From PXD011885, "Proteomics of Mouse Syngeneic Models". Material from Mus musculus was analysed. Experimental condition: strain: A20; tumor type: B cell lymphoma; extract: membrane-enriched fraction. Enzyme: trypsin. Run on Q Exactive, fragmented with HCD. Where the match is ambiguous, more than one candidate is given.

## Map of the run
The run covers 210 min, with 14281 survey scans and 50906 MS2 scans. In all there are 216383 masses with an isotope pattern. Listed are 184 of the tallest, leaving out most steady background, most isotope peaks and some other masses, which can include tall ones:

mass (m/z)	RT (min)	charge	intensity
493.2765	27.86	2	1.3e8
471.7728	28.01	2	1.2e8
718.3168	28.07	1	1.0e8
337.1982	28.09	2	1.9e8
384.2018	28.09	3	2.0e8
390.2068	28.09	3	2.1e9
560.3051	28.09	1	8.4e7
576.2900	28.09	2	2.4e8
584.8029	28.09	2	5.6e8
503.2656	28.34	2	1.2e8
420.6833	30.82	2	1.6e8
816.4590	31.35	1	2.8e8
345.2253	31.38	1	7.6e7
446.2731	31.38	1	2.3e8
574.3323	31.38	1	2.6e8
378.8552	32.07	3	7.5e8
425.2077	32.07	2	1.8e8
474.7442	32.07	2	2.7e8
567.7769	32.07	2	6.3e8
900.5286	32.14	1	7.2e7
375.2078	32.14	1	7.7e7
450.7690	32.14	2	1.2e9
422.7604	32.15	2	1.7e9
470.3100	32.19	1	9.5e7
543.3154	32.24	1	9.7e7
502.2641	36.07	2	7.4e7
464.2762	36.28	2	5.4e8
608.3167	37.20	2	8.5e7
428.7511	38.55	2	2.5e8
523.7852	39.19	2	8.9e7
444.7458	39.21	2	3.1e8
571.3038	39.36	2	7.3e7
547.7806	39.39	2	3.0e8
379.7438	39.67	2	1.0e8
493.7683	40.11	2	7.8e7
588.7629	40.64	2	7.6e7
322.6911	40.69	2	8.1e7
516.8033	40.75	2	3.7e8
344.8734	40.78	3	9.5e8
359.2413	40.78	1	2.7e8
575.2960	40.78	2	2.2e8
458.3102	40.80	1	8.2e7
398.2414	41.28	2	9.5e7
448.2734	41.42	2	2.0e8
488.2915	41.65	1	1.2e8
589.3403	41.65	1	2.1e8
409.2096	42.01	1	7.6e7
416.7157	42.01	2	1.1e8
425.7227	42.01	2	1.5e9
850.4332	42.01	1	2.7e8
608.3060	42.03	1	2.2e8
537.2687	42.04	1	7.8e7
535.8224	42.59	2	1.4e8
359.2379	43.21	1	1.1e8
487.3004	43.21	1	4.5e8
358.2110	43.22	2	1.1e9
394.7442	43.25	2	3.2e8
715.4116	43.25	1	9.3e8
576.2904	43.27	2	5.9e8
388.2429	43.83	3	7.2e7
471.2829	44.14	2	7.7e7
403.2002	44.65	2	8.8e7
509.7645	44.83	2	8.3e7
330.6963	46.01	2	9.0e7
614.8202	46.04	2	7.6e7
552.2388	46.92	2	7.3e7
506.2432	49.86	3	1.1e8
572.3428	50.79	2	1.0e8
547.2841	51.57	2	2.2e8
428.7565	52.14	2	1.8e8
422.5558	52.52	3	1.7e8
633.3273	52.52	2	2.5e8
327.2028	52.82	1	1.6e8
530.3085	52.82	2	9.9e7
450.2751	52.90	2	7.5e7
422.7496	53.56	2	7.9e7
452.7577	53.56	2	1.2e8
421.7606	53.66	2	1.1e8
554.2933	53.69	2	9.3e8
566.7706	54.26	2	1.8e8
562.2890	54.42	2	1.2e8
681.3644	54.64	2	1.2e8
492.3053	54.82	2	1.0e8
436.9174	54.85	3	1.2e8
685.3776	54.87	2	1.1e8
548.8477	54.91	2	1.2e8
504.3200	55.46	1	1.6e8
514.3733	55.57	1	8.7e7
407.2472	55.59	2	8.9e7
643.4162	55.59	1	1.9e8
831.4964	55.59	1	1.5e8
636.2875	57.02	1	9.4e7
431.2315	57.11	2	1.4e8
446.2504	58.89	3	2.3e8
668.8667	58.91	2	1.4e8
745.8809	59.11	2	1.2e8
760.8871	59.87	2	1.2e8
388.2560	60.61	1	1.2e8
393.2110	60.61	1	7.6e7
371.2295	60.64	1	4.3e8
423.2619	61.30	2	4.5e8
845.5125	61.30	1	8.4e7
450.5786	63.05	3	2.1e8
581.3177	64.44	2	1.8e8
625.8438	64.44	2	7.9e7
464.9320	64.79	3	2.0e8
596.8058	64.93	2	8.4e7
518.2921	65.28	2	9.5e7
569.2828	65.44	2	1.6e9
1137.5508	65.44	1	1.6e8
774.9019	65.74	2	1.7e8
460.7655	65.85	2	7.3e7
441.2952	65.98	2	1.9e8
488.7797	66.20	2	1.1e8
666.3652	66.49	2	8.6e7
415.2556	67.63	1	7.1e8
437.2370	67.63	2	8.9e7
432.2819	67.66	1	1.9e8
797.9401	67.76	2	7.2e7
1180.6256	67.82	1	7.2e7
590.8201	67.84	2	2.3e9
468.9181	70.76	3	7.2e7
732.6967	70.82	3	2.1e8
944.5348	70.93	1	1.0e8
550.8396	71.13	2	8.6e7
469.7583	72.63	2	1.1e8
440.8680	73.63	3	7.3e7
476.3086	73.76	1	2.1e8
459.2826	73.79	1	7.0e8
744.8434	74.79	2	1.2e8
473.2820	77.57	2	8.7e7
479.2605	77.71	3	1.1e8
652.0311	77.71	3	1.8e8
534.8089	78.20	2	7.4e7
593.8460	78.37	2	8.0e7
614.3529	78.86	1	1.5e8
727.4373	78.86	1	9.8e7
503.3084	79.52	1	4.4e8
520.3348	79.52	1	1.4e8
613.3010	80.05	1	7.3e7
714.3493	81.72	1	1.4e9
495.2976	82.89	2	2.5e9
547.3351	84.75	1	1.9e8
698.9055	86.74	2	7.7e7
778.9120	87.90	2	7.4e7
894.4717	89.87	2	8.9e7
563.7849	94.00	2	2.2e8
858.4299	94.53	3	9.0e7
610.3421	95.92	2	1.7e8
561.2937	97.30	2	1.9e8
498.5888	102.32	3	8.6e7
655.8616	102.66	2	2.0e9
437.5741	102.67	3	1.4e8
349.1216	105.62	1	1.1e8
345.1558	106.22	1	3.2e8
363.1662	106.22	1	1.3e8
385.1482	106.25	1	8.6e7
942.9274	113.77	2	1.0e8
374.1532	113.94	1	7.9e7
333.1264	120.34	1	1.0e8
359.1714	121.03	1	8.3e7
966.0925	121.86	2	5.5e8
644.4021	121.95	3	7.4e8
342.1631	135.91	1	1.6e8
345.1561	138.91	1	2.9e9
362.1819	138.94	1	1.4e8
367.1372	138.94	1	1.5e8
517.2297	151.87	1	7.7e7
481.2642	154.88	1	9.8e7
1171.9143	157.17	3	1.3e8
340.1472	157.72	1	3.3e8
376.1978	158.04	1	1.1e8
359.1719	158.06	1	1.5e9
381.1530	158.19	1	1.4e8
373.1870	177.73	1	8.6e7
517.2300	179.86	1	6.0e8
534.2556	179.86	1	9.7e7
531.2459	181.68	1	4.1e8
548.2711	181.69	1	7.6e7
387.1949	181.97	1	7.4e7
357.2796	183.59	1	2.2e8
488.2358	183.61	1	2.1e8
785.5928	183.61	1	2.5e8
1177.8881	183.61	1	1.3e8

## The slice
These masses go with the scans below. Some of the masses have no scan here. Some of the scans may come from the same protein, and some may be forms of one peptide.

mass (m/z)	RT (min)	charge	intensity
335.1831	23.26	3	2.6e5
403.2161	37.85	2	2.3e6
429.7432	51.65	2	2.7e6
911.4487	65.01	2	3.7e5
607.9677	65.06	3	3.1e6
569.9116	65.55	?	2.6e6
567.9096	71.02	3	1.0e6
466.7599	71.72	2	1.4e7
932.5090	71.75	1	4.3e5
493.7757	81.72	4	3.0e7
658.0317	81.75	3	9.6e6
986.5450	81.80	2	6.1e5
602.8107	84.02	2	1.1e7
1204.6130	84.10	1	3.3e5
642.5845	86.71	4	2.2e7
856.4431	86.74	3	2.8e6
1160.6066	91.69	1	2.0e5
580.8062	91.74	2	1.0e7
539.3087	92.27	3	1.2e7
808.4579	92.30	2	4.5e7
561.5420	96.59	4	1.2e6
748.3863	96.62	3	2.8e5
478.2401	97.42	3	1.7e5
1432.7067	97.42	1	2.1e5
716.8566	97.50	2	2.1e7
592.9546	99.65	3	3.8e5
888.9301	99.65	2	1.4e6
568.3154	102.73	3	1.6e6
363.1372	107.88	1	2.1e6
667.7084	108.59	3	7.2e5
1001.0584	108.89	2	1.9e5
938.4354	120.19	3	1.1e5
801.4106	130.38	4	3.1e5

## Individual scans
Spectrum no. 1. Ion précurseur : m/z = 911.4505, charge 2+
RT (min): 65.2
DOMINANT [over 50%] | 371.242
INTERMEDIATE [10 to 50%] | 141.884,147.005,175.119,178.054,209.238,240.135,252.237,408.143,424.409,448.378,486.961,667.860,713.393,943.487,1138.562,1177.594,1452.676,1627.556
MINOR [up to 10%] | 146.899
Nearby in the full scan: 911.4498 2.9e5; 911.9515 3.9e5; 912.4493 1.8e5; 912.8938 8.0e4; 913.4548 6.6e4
Fragment matches:
175.119  y(1) +R
371.242  y(3) +PV
713.393  y(6) +LND
943.487  y(8) +TE
1177.594  y(10) +AY
240.135  b(2)-H2O
Candidate: KEIC[Carbamidomethyl]NAYTELNDPVR (probable)
From: Lysine--tRNA ligase (Kars1, Q99MN1)

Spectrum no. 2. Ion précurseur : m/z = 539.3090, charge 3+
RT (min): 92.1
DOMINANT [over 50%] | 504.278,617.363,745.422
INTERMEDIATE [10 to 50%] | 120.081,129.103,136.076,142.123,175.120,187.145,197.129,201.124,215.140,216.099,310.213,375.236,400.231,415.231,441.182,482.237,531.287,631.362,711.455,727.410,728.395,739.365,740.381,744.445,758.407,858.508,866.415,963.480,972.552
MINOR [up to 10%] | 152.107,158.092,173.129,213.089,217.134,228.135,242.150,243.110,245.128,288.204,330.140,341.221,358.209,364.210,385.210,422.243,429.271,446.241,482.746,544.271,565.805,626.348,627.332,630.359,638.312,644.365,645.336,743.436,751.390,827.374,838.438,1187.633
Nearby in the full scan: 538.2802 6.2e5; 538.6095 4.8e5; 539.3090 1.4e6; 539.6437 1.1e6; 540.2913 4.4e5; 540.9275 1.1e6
Fragment matches:
175.120  y(1) +R
288.204  y(2) +L
375.236  y(3) +S
504.278  y(4) +E
617.363  y(5) +L
745.422  y(6) +Q
858.508  y(7) +L
972.552  y(8) +N
1187.633  y(10) +SQ
215.140  b(2) +LT
429.271  b(4) +IT
644.365  b(6) +SQ
758.407  b(7) +N
158.092  y(1)-NH3
358.209  y(3)-NH3
727.410  y(6)-H2O
728.395  y(6)-NH3
364.210  y(6)-H2O 2+
197.129  b(2)-H2O
310.213  b(3)-H2O
626.348  b(6)-H2O
627.332  b(6)-NH3
187.145  a(2)
173.129  SL-CO internal
201.124  SL internal
216.099  SQ internal
228.135  NL internal
242.150  LQ internal
243.110  QN internal
330.140  SQN internal
Candidate: LTITSQNLQLESLR (confident)
From: H-2 class II histocompatibility antigen gamma chain (Cd74, P04441)

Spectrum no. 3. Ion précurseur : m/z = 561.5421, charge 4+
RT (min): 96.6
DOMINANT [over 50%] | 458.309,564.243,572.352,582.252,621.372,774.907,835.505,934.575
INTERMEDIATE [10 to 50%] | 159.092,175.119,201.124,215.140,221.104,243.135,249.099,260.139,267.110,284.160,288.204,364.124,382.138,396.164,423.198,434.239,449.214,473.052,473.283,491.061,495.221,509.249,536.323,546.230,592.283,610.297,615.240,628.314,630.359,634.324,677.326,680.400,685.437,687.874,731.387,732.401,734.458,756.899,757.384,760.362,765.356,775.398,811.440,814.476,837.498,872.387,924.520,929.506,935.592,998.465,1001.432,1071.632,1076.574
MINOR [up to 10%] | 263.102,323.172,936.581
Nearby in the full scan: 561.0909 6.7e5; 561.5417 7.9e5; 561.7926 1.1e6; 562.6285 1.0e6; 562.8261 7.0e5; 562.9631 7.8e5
Fragment matches:
175.119  y(1) +R
288.204  y(2) +L
458.309  y(4) +GL
621.372  y(5) +Y
734.458  y(6) +L
835.505  y(7) +T
934.575  y(8) +V
1071.632  y(9) +H
536.323  y(9) 2+
630.359  y(11) 2+ +ST
687.874  y(12) 2+ +D
731.387  y(13) 2+ +S
774.907  y(14) 2+ +S
267.110  b(2) +EH
382.138  b(3) +D
495.221  b(4) +L
582.252  b(5) +S
249.099  b(2)-H2O
364.124  b(3)-H2O
564.243  b(5)-H2O
677.326  b(6)-H2O
201.124  LS internal
215.140  TL internal
Candidate: EHDLSISSDSTHVTLYGLLR (confident)
From: Oxysterol-binding protein-related protein 8 (Osbpl8, B9EJ86)

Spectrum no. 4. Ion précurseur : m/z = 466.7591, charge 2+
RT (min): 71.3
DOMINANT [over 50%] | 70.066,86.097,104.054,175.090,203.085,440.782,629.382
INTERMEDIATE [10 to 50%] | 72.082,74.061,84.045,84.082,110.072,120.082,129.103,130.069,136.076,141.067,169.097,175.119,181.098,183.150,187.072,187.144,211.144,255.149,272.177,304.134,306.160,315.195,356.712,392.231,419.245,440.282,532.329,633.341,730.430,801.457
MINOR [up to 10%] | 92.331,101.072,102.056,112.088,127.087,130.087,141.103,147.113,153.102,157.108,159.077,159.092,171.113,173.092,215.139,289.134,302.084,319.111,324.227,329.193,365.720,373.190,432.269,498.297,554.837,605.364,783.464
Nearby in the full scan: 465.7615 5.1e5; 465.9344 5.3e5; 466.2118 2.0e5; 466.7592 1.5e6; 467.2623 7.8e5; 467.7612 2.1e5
Fragment matches:
175.119  y(1) +R
306.160  y(2) +M
419.245  y(3) +L
532.329  y(4) +L
629.382  y(5) +P
315.195  y(5) 2+
730.430  y(6) +T
365.720  y(6) 2+
203.085  b(2) +MA
304.134  b(3) +T
157.108  y(1)-H2O
289.134  y(2)-NH3
356.712  y(6)-H2O 2+
783.464  y(7)-H2O
392.231  y(7)-H2O 2+
175.090  a(2)
173.092  AT internal
183.150  PL-CO internal
211.144  PL internal
324.227  PLL internal
70.066  imm P
74.061  imm T
86.097  imm L/I
104.054  imm M
112.088  imm R-NH3
Candidate: MATPLLMR (confident)
From: H-2 class II histocompatibility antigen gamma chain (Cd74, P04441)

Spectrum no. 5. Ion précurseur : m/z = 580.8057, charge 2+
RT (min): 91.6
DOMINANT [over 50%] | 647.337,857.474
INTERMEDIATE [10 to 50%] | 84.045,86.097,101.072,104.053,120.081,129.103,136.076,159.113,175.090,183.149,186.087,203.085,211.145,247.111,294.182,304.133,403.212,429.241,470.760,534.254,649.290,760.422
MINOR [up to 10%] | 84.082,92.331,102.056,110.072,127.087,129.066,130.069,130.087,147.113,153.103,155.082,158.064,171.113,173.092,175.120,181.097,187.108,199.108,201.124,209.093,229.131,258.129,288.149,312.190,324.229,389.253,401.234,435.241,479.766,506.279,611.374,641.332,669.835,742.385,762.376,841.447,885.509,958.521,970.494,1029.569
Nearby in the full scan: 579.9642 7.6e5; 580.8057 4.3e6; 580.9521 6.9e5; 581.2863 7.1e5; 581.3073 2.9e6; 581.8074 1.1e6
Against scan 4, the neutral mass is about 228.09 Da heavier. Recurring here: that scan's b(2) and b(3). Moved by the same mass: that scan's y(1) to 403.212 (y(3) here), y(2) to 534.254 (y(4) here), y(3) to 647.337 (y(5) here), y(4) to 760.422 (y(6) here), y(5) to 857.474 (y(7) here).
Fragment matches:
247.111  y(2) +PM
403.212  y(3) +R
534.254  y(4) +M
647.337  y(5) +L
760.422  y(6) +L
857.474  y(7) +P
429.241  y(7) 2+
958.521  y(8) +T
479.766  y(8) 2+
1029.569  y(9) +A
203.085  b(2) +MA
304.133  b(3) +T
506.279  b(9) 2+
470.760  y(8)-H2O 2+
175.090  a(2)
155.082  AT-H2O internal
171.113  TP-CO internal
173.092  AT internal
181.097  TP-H2O internal
183.149  PL-CO internal
199.108  TP internal
211.145  PL internal
288.149  MR internal
294.182  TPL-H2O internal
312.190  TPL internal
324.229  PLL internal
401.234  LMR internal
611.374  PLLMR internal
86.097  imm L/I
104.053  imm M
Candidate: MATPLLMRPM (confident)
From: H-2 class II histocompatibility antigen gamma chain (Cd74, P04441)

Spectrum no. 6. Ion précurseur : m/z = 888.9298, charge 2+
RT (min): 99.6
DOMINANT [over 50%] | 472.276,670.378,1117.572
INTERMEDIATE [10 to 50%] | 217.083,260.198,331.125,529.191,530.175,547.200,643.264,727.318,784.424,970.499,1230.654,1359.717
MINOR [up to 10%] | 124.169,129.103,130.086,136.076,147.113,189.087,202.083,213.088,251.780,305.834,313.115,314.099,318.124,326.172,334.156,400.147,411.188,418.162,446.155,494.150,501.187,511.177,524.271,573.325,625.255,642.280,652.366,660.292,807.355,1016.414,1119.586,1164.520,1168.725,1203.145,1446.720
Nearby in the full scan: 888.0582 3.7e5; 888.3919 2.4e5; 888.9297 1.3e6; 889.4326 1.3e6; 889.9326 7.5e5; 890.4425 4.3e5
Fragment matches:
147.113  y(1) +K
260.198  y(2) +I
472.276  y(4) +PD
573.325  y(5) +T
670.378  y(6) +P
784.424  y(7) +N
970.499  y(8) +W
1117.572  y(9) +F
1230.654  y(10) +I
1359.717  y(11) +E
1446.720  y(12) +S
217.083  b(2) +TD
331.125  b(3) +N
418.162  b(4) +S
547.200  b(5) +E
660.292  b(6) +I
807.355  b(7) +F
129.103  y(1)-H2O
130.086  y(1)-NH3
652.366  y(6)-H2O
313.115  b(3)-H2O
314.099  b(3)-NH3
400.147  b(4)-H2O
529.191  b(5)-H2O
530.175  b(5)-NH3
642.280  b(6)-H2O
643.264  b(6)-NH3
189.087  a(2)
202.083  NS internal
213.088  PD internal
326.172  PDI internal
334.156  FW internal
411.188  PTPD internal
446.155  DNSE internal
524.271  PTPDI internal
Candidate: TDNSEIFWNPTPDIK (confident)
From: Oxysterol-binding protein-related protein 8 (Osbpl8, B9EJ86)

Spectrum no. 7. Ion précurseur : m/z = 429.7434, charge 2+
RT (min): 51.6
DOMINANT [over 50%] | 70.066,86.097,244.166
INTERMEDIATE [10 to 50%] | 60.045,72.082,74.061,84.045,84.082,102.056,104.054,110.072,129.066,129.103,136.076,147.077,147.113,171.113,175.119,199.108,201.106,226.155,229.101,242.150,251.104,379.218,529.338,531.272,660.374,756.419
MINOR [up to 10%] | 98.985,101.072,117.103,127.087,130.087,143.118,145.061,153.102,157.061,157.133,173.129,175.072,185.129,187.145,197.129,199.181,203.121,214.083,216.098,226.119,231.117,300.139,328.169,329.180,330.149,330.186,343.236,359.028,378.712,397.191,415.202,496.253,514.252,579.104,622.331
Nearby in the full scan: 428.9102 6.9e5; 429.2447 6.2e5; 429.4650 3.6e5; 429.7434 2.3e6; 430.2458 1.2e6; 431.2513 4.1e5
Fragment matches:
147.113  y(1) +K
244.166  y(2) +P
343.236  y(3) +V
529.338  y(5) +VS
660.374  y(6) +M
379.218  y(7) 2+ +P
199.108  b(2) +TP
330.149  b(3) +M
129.103  y(1)-H2O
130.087  y(1)-NH3
226.155  y(2)-H2O
74.061  a(1)
171.113  a(2)
328.169  PMV internal
415.202  PMVS internal
60.045  imm S
70.066  imm P
72.082  imm V
84.082  imm K-NH3
104.054  imm M
Candidate: TPMVSVPK (confident)
From: Oxysterol-binding protein-related protein 8 (Osbpl8, B9EJ86)

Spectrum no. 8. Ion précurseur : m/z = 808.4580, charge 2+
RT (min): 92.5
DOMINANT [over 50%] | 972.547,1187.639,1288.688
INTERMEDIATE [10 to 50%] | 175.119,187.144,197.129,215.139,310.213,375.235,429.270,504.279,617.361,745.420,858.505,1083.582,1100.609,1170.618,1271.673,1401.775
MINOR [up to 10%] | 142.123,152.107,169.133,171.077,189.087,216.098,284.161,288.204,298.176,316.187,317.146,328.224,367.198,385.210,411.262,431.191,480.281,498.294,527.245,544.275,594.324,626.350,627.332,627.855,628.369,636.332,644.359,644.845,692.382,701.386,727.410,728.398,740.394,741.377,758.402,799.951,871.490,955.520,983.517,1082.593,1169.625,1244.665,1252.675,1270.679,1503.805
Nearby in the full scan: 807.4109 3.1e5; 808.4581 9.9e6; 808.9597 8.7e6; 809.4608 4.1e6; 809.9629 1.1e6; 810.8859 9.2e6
The same neutral mass as scan 2, at another charge and at about the same time. Recurring here: that scan's y(2), y(3), y(4), y(5), y(6), y(7), y(8) and y(10).
Fragment matches:
175.119  y(1) +R
288.204  y(2) +L
375.235  y(3) +S
504.279  y(4) +E
617.361  y(5) +L
745.420  y(6) +Q
858.505  y(7) +L
972.547  y(8) +N
1100.609  y(9) +Q
1187.639  y(10) +S
594.324  y(10) 2+
1288.688  y(11) +T
644.845  y(11) 2+
1401.775  y(12) +I
701.386  y(12) 2+
215.139  b(2) +LT
328.224  b(3) +I
429.270  b(4) +T
644.359  b(6) +SQ
758.402  b(7) +N
871.490  b(8) +L
727.410  y(6)-H2O
728.398  y(6)-NH3
955.520  y(8)-NH3
1082.593  y(9)-H2O
1083.582  y(9)-NH3
1169.625  y(10)-H2O
1170.618  y(10)-NH3
1270.679  y(11)-H2O
636.332  y(11)-NH3 2+
692.382  y(12)-H2O 2+
197.129  b(2)-H2O
310.213  b(3)-H2O
411.262  b(4)-H2O
498.294  b(5)-H2O
626.350  b(6)-H2O
627.332  b(6)-NH3
740.394  b(7)-H2O
741.377  b(7)-NH3
187.144  a(2)
171.077  TS-H2O internal
189.087  TS internal
216.098  SQ internal
298.176  TIT-H2O internal
316.187  TIT internal
317.146  TSQ internal
431.191  TSQN internal
Candidate: LTITSQNLQLESLR (confident)
From: H-2 class II histocompatibility antigen gamma chain (Cd74, P04441)

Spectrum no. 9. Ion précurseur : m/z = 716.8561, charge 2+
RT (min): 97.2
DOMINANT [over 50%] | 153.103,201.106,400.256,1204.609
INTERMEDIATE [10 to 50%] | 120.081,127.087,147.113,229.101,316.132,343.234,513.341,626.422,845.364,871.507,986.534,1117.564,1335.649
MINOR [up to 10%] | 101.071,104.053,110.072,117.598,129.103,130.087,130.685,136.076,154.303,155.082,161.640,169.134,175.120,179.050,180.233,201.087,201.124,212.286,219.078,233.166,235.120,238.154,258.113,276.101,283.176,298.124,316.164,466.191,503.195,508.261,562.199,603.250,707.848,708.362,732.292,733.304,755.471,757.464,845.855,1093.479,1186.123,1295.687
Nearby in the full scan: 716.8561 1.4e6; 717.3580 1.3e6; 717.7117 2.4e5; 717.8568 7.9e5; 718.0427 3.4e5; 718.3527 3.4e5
Fragment matches:
147.113  y(1) +K
343.234  y(3) +PV
400.256  y(4) +G
513.341  y(5) +L
626.422  y(6) +L
757.464  y(7) +M
871.507  y(8) +N
986.534  y(9) +D
1204.609  y(11) +SM
1335.649  y(12) +M
229.101  b(2) +PM
316.132  b(3) +S
562.199  b(5) +MD
129.103  y(1)-H2O
130.087  y(1)-NH3
298.124  b(3)-H2O
201.106  a(2)
707.848  precursor-H2O 2+
127.087  GP-CO internal
155.082  GP internal
219.078  MS internal
104.053  imm M
Candidate: PMSMDNMLLGPVK (confident)
From: H-2 class II histocompatibility antigen gamma chain (Cd74, P04441)

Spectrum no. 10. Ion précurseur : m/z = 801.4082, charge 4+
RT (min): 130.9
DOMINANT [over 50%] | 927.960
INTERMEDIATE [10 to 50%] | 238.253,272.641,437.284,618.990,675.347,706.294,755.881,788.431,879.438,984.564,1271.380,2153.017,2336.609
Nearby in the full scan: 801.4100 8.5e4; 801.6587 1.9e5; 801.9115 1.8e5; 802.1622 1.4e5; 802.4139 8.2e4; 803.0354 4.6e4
Fragment matches:
984.564  y(9)
879.438  y(15) 2+
927.960  y(16) 2+ +P
618.990  y(16) 3+
788.431  b(7)
Candidate: LVGEFLEVTC[Carbamidomethyl]ISPTFIC[Carbamidomethyl]DHPQIMSPLAK (possible)
From: Lysine--tRNA ligase (Kars1, Q99MN1), if the peptide is right

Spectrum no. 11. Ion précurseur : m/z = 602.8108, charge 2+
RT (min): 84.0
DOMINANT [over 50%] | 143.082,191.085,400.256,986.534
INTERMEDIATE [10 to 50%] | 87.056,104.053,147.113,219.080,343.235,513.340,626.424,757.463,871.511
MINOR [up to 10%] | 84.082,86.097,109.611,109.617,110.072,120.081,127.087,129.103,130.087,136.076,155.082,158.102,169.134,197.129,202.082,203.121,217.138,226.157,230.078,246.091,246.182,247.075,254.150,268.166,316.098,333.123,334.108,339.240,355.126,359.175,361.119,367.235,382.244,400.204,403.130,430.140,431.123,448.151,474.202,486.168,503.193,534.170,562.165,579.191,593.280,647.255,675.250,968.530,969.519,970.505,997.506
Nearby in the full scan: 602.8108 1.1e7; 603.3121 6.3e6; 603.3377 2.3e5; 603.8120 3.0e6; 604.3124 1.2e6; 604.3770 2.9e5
Relative to scan 9, the neutral mass is about 228.09 Da lighter. Shared peaks include scan 9's y(1), y(3), y(4), y(5), y(6), y(7), y(8) and y(9). Shifted by that mass: that scan's b(5) to 334.108 (b(3) here).
Fragment matches:
147.113  y(1) +K
246.182  y(2) +V
343.235  y(3) +P
400.256  y(4) +G
513.340  y(5) +L
626.424  y(6) +L
757.463  y(7) +M
871.511  y(8) +N
986.534  y(9) +D
219.080  b(2) +SM
334.108  b(3) +D
448.151  b(4) +N
579.191  b(5) +M
129.103  y(1)-H2O
130.087  y(1)-NH3
382.244  y(4)-H2O
968.530  y(9)-H2O
316.098  b(3)-H2O
430.140  b(4)-H2O
431.123  b(4)-NH3
562.165  b(5)-NH3
675.250  b(6)-NH3
191.085  a(2)
127.087  GP-CO internal
155.082  GP internal
169.134  PV-CO internal
197.129  PV internal
202.082  DN-CO internal
230.078  DN internal
246.091  NM internal
247.075  MD internal
254.150  GPV internal
268.166  LGP internal
359.175  NML internal
361.119  MDN internal
367.235  LGPV internal
474.202  DNML internal
84.082  imm K-NH3
86.097  imm L/I
87.056  imm N
104.053  imm M
Candidate: SMDNMLLGPVK (confident)
From: H-2 class II histocompatibility antigen gamma chain (Cd74, P04441)

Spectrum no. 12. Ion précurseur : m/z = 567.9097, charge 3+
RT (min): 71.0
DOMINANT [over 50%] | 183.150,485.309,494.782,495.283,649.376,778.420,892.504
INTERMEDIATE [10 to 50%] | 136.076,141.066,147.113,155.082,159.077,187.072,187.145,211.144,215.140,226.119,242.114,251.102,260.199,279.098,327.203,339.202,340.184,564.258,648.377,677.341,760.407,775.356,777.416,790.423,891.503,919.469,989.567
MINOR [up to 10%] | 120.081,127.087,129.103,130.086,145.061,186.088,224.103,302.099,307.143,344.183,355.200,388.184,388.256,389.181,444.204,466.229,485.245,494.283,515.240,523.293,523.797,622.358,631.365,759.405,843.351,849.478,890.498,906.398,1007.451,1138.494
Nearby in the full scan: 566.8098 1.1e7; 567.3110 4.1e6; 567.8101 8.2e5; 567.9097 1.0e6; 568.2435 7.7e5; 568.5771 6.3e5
Fragment matches:
147.113  y(1) +K
307.143  y(2) +C[Carbamidomethyl]
444.204  y(3) +H
515.240  y(4) +A
775.356  y(6) +PY
388.184  y(6) 2+
906.398  y(7) +M
1007.451  y(8) +T
1138.494  y(9) +M
187.072  b(2) +GE
302.099  b(3) +D
129.103  y(1)-H2O
130.086  y(1)-NH3
159.077  a(2)
136.076  imm Y
Candidate: GEDYVMTMPYAHC[Carbamidomethyl]K (probable)
From: Oxysterol-binding protein-related protein 8 (Osbpl8, B9EJ86)

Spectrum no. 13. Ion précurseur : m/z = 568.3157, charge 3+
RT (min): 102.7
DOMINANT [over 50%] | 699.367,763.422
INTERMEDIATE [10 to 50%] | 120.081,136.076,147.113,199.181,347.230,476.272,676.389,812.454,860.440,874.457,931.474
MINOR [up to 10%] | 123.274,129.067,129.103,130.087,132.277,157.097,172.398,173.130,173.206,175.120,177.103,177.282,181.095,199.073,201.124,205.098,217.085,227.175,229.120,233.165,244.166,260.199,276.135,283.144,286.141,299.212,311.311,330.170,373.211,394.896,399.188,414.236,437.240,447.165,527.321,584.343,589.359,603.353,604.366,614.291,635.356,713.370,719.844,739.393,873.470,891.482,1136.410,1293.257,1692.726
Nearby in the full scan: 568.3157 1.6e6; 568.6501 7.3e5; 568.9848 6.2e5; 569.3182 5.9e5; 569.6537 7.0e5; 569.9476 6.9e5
Fragment matches:
147.113  y(1) +K
260.199  y(2) +I
347.230  y(3) +S
476.272  y(4) +E
589.359  y(5) +I
676.389  y(6) +S
763.422  y(7) +S
891.482  y(8) +Q
299.212  b(3) +KGI
414.236  b(4) +D
527.321  b(5) +L
584.343  b(6) +G
699.367  b(7) +D
812.454  b(8) +I
129.103  y(1)-H2O
130.087  y(1)-NH3
373.211  y(7)-H2O 2+
873.470  y(8)-H2O
874.457  y(8)-NH3
437.240  y(8)-H2O 2+
713.370  b(14)-H2O 2+
173.130  SI-CO internal
201.124  SI internal
229.120  ID internal
286.141  GID internal
330.170  SIE internal
Candidate: KGIDLGDIQSSIESIK (confident)
From: Oxysterol-binding protein-related protein 8 (Osbpl8, B9EJ86)

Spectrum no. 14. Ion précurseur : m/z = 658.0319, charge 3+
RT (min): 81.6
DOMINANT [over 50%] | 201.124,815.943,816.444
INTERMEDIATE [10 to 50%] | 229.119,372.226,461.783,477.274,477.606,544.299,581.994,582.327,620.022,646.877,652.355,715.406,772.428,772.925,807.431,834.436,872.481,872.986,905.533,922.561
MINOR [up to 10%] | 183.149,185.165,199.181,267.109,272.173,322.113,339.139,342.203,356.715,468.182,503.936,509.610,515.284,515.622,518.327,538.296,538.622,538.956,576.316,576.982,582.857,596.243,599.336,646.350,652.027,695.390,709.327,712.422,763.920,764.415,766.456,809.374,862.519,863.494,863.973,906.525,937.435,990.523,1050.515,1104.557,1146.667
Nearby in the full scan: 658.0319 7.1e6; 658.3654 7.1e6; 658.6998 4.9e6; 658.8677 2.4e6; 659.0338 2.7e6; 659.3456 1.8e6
Fragment matches:
272.173  y(2) +PR
599.336  y(5) +GNR
712.422  y(6) +L
356.715  y(6) 2+
922.561  y(8) +PI
461.783  y(8) 2+
518.327  y(9) 2+ +L
646.877  y(11) 2+ +EQ
715.406  y(12) 2+ +H
772.428  y(13) 2+ +N
815.943  y(14) 2+ +S
544.299  y(14) 3+
872.481  y(15) 2+ +I
581.994  y(15) 3+
229.119  b(2) +DL
342.203  b(3) +I
809.374  b(7)
937.435  b(8) +Q
1050.515  b(9) +L
695.390  y(6)-NH3
905.533  y(8)-NH3
1146.667  y(10)-NH3
763.920  y(13)-NH3 2+
807.431  y(14)-NH3 2+
863.973  y(15)-NH3 2+
201.124  a(2)
652.027  precursor-H2O 3+
652.355  precursor-NH3 3+
267.109  HE internal
339.139  SNH internal
468.182  SNHE internal
772.925  y(13) 2+ isotope
816.444  y(14) 2+ isotope
872.986  y(15) 2+ isotope
Candidate: DLISNHEQLPILGNRPR (confident)
From: H-2 class II histocompatibility antigen gamma chain (Cd74, P04441)

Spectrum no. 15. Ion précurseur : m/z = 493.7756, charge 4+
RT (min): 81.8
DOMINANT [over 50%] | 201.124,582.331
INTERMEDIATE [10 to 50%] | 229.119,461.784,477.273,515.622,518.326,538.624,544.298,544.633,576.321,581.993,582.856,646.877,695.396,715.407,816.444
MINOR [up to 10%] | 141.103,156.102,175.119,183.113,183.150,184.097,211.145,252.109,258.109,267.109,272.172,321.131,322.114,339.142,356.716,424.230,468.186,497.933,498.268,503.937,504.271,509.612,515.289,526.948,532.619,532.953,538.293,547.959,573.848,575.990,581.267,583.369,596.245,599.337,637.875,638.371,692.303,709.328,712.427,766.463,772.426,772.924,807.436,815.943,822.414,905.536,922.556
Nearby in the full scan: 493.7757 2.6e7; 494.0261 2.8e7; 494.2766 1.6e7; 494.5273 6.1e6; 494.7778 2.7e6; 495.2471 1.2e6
Same neutral mass as scan 14, at another charge and at about the same time. Shared peaks include scan 14's y(8) 2+, y(9) 2+, y(11) 2+, y(12) 2+, y(13) 2+, y(14) 2+, y(14) 3+ and y(15) 3+.
Fragment matches:
175.119  y(1) +R
272.172  y(2) +P
599.337  y(5) +GNR
712.427  y(6) +L
356.716  y(6) 2+
922.556  y(8) +PI
461.784  y(8) 2+
518.326  y(9) 2+ +L
646.877  y(11) 2+ +EQ
715.407  y(12) 2+ +H
477.273  y(12) 3+
772.426  y(13) 2+ +N
515.289  y(13) 3+
815.943  y(14) 2+ +S
544.298  y(14) 3+
581.993  y(15) 3+ +I
229.119  b(2) +DL
695.396  y(6)-NH3
905.536  y(8)-NH3
573.848  y(10)-NH3 2+
637.875  y(11)-H2O 2+
807.436  y(14)-NH3 2+
201.124  a(2)
183.150  LP-CO internal
211.145  LP internal
252.109  NH internal
258.109  EQ internal
267.109  HE internal
321.131  SNH-H2O internal
339.142  SNH internal
468.186  SNHE internal
515.622  y(13) 3+ isotope
544.633  y(14) 3+ isotope
772.924  y(13) 2+ isotope
816.444  y(14) 2+ isotope
Candidate: DLISNHEQLPILGNRPR (confident)
From: H-2 class II histocompatibility antigen gamma chain (Cd74, P04441)

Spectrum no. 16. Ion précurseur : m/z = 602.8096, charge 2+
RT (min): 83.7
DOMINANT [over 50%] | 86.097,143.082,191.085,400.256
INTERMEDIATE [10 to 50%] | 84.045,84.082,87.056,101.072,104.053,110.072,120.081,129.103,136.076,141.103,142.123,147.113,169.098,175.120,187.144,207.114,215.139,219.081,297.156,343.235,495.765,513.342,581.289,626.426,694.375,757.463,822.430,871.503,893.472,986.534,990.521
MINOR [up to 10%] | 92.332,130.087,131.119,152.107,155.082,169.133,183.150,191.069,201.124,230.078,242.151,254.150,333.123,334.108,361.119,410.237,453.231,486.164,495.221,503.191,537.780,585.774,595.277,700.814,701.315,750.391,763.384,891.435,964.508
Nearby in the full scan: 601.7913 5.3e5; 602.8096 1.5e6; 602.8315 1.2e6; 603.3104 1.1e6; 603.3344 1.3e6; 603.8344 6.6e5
Same precursor as scan 11 and at about the same time. The peaks in common include that scan's y(1), y(3), y(4), y(5), y(6), y(7), y(8) and y(9).
Fragment matches:
147.113  y(1) +K
343.235  y(3) +PV
400.256  y(4) +G
513.342  y(5) +L
626.426  y(6) +L
757.463  y(7) +M
871.503  y(8) +N
986.534  y(9) +D
219.081  b(2) +SM
334.108  b(3) +D
129.103  y(1)-H2O
130.087  y(1)-NH3
191.085  a(2)
254.150  GPV internal
361.119  MDN internal
84.082  imm K-NH3
86.097  imm L/I
87.056  imm N
104.053  imm M
Candidate: SMDNMLLGPVK (confident)
From: H-2 class II histocompatibility antigen gamma chain (Cd74, P04441)

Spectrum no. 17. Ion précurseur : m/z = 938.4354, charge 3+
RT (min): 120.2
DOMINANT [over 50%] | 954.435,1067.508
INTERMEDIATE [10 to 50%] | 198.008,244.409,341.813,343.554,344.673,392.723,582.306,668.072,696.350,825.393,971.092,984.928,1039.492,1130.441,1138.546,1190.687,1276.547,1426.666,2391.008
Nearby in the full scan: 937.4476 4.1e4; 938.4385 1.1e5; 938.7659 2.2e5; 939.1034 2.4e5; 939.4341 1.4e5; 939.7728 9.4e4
Fragment matches:
582.306  y(4)
696.350  y(5) +N
825.393  y(6) +E
954.435  y(7) +E
1138.546  y(9) +AL
Candidate: LSDYYYHADFLSEAALEENPYFR (probable)
From: Oxysterol-binding protein-related protein 8 (Osbpl8, B9EJ86)

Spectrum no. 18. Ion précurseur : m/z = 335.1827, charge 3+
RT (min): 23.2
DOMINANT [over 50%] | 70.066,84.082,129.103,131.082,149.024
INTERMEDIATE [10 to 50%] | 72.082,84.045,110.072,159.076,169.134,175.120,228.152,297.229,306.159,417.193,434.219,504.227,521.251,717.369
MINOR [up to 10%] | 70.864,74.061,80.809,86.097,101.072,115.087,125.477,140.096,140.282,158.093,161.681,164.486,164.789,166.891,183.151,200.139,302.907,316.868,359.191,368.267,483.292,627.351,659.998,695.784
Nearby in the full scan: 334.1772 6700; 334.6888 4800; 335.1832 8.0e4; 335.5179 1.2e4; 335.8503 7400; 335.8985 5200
Fragment matches:
175.120  y(1) +R
306.159  y(2) +M
434.219  y(3) +Q
521.251  y(4) +S
717.369  y(6) +PV
359.191  y(6) 2+
159.076  b(2) +SA
483.292  b(5) +KPV
158.093  y(1)-NH3
417.193  y(3)-NH3
504.227  y(4)-NH3
131.082  a(2)
200.139  AK internal
70.066  imm P
72.082  imm V
84.045  imm Q-NH3
84.082  imm K-NH3
101.072  imm Q
Candidate: SAKPVSQMR (probable)
From: H-2 class II histocompatibility antigen gamma chain (Cd74, P04441)

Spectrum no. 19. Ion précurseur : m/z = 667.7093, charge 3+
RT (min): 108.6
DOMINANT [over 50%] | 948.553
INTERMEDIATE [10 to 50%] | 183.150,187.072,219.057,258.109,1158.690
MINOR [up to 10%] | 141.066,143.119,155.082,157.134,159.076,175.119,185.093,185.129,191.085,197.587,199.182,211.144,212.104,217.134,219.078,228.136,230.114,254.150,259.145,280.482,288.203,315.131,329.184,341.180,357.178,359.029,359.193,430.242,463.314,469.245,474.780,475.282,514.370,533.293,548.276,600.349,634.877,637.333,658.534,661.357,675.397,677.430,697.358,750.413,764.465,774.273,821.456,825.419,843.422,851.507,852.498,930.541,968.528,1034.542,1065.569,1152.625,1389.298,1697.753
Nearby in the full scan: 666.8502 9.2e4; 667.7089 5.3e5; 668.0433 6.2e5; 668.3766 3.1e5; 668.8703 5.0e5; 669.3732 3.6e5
Fragment matches:
175.119  y(1) +R
288.203  y(2) +I
514.370  y(4) +LI
677.430  y(5) +Y
764.465  y(6) +S
851.507  y(7) +S
948.553  y(8) +P
474.780  y(8) 2+
1158.690  y(10) +PL
187.072  b(2) +GE
258.109  b(3) +A
357.178  b(4) +V
843.422  b(9)
930.541  y(8)-H2O
634.877  y(11)-H2O 2+
697.358  b(8)-H2O
825.419  b(9)-H2O
159.076  a(2)
230.114  a(3)
329.184  a(4)
183.150  PL-CO internal
185.093  PS internal
211.144  PL internal
228.136  AVG internal
359.193  GSIT internal
548.276  PSSYL internal
661.357  PSSYLI internal
Candidate: GEAVGSITQPLPSSYLIIR (confident)
From: Oxysterol-binding protein-related protein 8 (Osbpl8, B9EJ86)

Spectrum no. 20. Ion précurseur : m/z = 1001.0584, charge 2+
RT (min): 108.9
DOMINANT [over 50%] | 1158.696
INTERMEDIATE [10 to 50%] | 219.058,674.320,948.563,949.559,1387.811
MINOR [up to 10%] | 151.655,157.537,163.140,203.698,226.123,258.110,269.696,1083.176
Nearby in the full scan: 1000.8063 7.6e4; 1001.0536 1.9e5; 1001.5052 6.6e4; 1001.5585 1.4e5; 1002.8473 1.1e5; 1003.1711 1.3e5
The same neutral mass as scan 19, in a different charge state and at about the same time. Shared peaks include scan 19's b(3), y(8) and y(10).
Fragment matches:
948.563  y(8)
1158.696  y(10) +PL
1387.811  y(12) +TQ
258.110  b(3) +GEA
Candidate: GEAVGSITQPLPSSYLIIR (possible)
From: Oxysterol-binding protein-related protein 8 (Osbpl8, B9EJ86), if the peptide is right

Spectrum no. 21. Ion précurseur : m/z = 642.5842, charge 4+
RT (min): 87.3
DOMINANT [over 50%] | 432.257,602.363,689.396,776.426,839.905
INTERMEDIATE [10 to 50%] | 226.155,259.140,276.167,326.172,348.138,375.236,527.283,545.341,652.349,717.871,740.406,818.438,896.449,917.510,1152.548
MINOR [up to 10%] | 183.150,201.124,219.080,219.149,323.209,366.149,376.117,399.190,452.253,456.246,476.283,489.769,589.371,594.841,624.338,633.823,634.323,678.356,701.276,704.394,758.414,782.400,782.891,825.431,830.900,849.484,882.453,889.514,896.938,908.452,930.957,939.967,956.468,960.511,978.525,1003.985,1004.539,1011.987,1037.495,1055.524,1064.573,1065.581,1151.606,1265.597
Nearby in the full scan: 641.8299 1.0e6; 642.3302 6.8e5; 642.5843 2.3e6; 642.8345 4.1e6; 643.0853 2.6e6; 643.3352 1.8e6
Fragment matches:
276.167  y(2) +TR
375.236  y(3) +V
432.257  y(4) +G
545.341  y(5) +L
602.363  y(6) +G
689.396  y(7) +S
776.426  y(8) +S
889.514  y(9) +L
1004.539  y(10) +D
226.155  b(2) +KP
456.246  b(4) +TE
527.283  b(5) +A
624.338  b(6) +P
849.484  b(8) +PK
978.525  b(9) +E
489.769  b(9) 2+
594.841  b(11) 2+ +PL
652.349  b(12) 2+ +D
717.871  b(13) 2+ +M
839.905  b(15) 2+ +ED
896.449  b(16) 2+ +L
939.967  b(17) 2+ +S
1011.987  b(19) 2+ +SG
259.140  y(2)-NH3
758.414  y(8)-H2O
960.511  b(9)-H2O
830.900  b(15)-H2O 2+
930.957  b(17)-H2O 2+
201.124  LS internal
323.209  PPK internal
326.172  PLD internal
376.117  DME internal
399.190  PTEA internal
452.253  PPKE internal
Candidate: KPTEAPPKEPLDMEDLSSGLGVTR (confident)
From: a variant or close relative of H-2 class II histocompatibility antigen gamma chain (Cd74, P04441)

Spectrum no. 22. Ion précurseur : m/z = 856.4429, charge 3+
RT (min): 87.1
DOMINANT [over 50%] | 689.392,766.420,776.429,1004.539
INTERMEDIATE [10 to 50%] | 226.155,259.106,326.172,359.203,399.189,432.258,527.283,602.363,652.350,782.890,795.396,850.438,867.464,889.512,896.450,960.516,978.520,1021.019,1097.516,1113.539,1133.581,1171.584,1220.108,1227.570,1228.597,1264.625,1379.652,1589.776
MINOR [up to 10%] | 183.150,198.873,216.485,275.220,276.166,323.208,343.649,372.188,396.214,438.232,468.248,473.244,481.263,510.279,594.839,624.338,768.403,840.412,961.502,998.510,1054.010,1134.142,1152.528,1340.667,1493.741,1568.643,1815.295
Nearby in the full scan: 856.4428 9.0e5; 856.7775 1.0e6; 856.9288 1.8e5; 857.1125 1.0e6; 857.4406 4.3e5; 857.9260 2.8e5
Same neutral mass as scan 21, in a different charge state and at about the same time. The peaks in common include scan 21's b(16) 2+, y(2), y(4), y(6), y(7), y(8), y(9) and y(10).
Fragment matches:
276.166  y(2) +TR
432.258  y(4) +GV
602.363  y(6) +GL
689.392  y(7) +S
776.429  y(8) +S
889.512  y(9) +L
1004.539  y(10) +D
1133.581  y(11) +E
1264.625  y(12) +M
1379.652  y(13) +D
1589.776  y(15) +PL
795.396  y(15) 2+
1021.019  y(19) 2+
1171.584  y(22) 2+ +TEA
1220.108  y(23) 2+ +P
226.155  b(2) +KP
527.283  b(5) +TEA
624.338  b(6) +P
978.520  b(9) +PKE
594.839  b(11) 2+ +PL
652.350  b(12) 2+ +D
896.450  b(16) 2+
438.232  b(4)-H2O
960.516  b(9)-H2O
961.502  b(9)-NH3
850.438  precursor-H2O 3+
323.208  PPK internal
326.172  PLD internal
399.189  PTEA internal
Candidate: KPTEAPPKEPLDMEDLSSGLGVTR (confident)
From: a variant or close relative of H-2 class II histocompatibility antigen gamma chain (Cd74, P04441)

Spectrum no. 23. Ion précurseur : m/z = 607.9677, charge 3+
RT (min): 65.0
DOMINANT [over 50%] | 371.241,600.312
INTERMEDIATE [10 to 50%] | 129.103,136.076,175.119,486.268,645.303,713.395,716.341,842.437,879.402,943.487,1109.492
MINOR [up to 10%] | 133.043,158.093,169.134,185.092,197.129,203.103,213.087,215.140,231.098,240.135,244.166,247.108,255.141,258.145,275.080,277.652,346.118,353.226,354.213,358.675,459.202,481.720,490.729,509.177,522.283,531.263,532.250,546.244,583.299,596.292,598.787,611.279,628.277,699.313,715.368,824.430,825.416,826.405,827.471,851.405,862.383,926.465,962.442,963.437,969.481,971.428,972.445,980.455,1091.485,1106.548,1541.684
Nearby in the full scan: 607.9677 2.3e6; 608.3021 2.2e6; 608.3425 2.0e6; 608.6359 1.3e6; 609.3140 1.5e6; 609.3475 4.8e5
The same neutral mass as scan 1, in a different charge state and at about the same time. Shared peaks include scan 1's y(1), y(3), y(6) and y(8).
Fragment matches:
175.119  y(1) +R
371.241  y(3) +PV
486.268  y(4) +D
600.312  y(5) +N
713.395  y(6) +L
842.437  y(7) +E
943.487  y(8) +T
1106.548  y(9) +Y
258.145  b(2) +KE
531.263  b(4) +IC[Carbamidomethyl]
645.303  b(5) +N
716.341  b(6) +A
358.675  b(6) 2+
879.402  b(7) +Y
980.455  b(8) +T
490.729  b(8) 2+
1109.492  b(9) +E
158.093  y(1)-NH3
354.213  y(3)-NH3
824.430  y(7)-H2O
825.416  y(7)-NH3
926.465  y(8)-NH3
240.135  b(2)-H2O
628.277  b(5)-NH3
699.313  b(6)-NH3
862.383  b(7)-NH3
962.442  b(8)-H2O
481.720  b(8)-H2O 2+
1091.485  b(9)-H2O
546.244  b(9)-H2O 2+
851.405  a(7)
169.134  PV-CO internal
185.092  DP-CO internal
197.129  PV internal
203.103  TE-CO internal
213.087  DP internal
231.098  TE internal
275.080  C[Carbamidomethyl]N internal
346.118  C[Carbamidomethyl]NA internal
459.202  IC[Carbamidomethyl]NA internal
133.043  imm C(cam)
136.076  imm Y
963.437  b(8)-H2O isotope
Candidate: KEIC[Carbamidomethyl]NAYTELNDPVR (confident)
From: Lysine--tRNA ligase (Kars1, Q99MN1)

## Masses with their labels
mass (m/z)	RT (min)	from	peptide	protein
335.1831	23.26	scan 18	SAKPVSQMR	Cd74
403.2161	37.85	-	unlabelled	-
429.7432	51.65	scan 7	TPMVSVPK	Osbpl8
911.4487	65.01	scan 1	KEIC[Carbamidomethyl]NAYTELNDPVR	Kars1
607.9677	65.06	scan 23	KEIC[Carbamidomethyl]NAYTELNDPVR	Kars1
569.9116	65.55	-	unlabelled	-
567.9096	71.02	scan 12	GEDYVMTMPYAHC[Carbamidomethyl]K	Osbpl8
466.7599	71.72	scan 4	MATPLLMR	Cd74
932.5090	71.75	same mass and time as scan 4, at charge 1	MATPLLMR	Cd74
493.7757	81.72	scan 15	DLISNHEQLPILGNRPR	Cd74
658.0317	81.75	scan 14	DLISNHEQLPILGNRPR	Cd74
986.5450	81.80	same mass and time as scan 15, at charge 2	DLISNHEQLPILGNRPR	Cd74
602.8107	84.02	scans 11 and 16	SMDNMLLGPVK	Cd74
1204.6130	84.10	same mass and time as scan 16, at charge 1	SMDNMLLGPVK	Cd74
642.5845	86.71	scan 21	KPTEAPPKEPLDMEDLSSGLGVTR	a variant or close relative of Cd74
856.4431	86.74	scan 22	KPTEAPPKEPLDMEDLSSGLGVTR	a variant or close relative of Cd74
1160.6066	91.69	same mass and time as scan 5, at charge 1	MATPLLMRPM	Cd74
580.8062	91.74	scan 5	MATPLLMRPM	Cd74
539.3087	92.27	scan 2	LTITSQNLQLESLR	Cd74
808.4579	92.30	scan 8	LTITSQNLQLESLR	Cd74
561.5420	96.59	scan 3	EHDLSISSDSTHVTLYGLLR	Osbpl8
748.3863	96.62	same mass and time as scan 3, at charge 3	EHDLSISSDSTHVTLYGLLR	Osbpl8
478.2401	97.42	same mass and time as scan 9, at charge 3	PMSMDNMLLGPVK	Cd74
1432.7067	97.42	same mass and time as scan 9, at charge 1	PMSMDNMLLGPVK	Cd74
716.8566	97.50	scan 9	PMSMDNMLLGPVK	Cd74
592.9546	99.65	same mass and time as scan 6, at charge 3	TDNSEIFWNPTPDIK	Osbpl8
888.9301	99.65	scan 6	TDNSEIFWNPTPDIK	Osbpl8
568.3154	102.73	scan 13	KGIDLGDIQSSIESIK	Osbpl8
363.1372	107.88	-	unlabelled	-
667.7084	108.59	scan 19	GEAVGSITQPLPSSYLIIR	Osbpl8
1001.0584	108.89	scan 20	GEAVGSITQPLPSSYLIIR (uncertain)	Osbpl8, if the peptide is right
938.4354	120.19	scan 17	LSDYYYHADFLSEAALEENPYFR	Osbpl8
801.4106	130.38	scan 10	LVGEFLEVTC[Carbamidomethyl]ISPTFIC[Carbamidomethyl]DHPQIMSPLAK (uncertain)	Kars1, if the peptide is right

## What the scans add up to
- Scans 2, 4, 5, 8, 9, 11, 14, 15, 16, 18, 21 and 22: 8 peptides of H-2 class II histocompatibility antigen gamma chain (Cd74, P04441) or of its close relatives.
- Scans 3, 6, 7, 12, 13, 17 and 19: 7 peptides of Oxysterol-binding protein-related protein 8 (Osbpl8, B9EJ86). These scans cover residues 228-246, 280-299, 439-461, 563-576, 650-664, 774-781 and 823-838 of its 889 residues. Scan 20 may belong here too.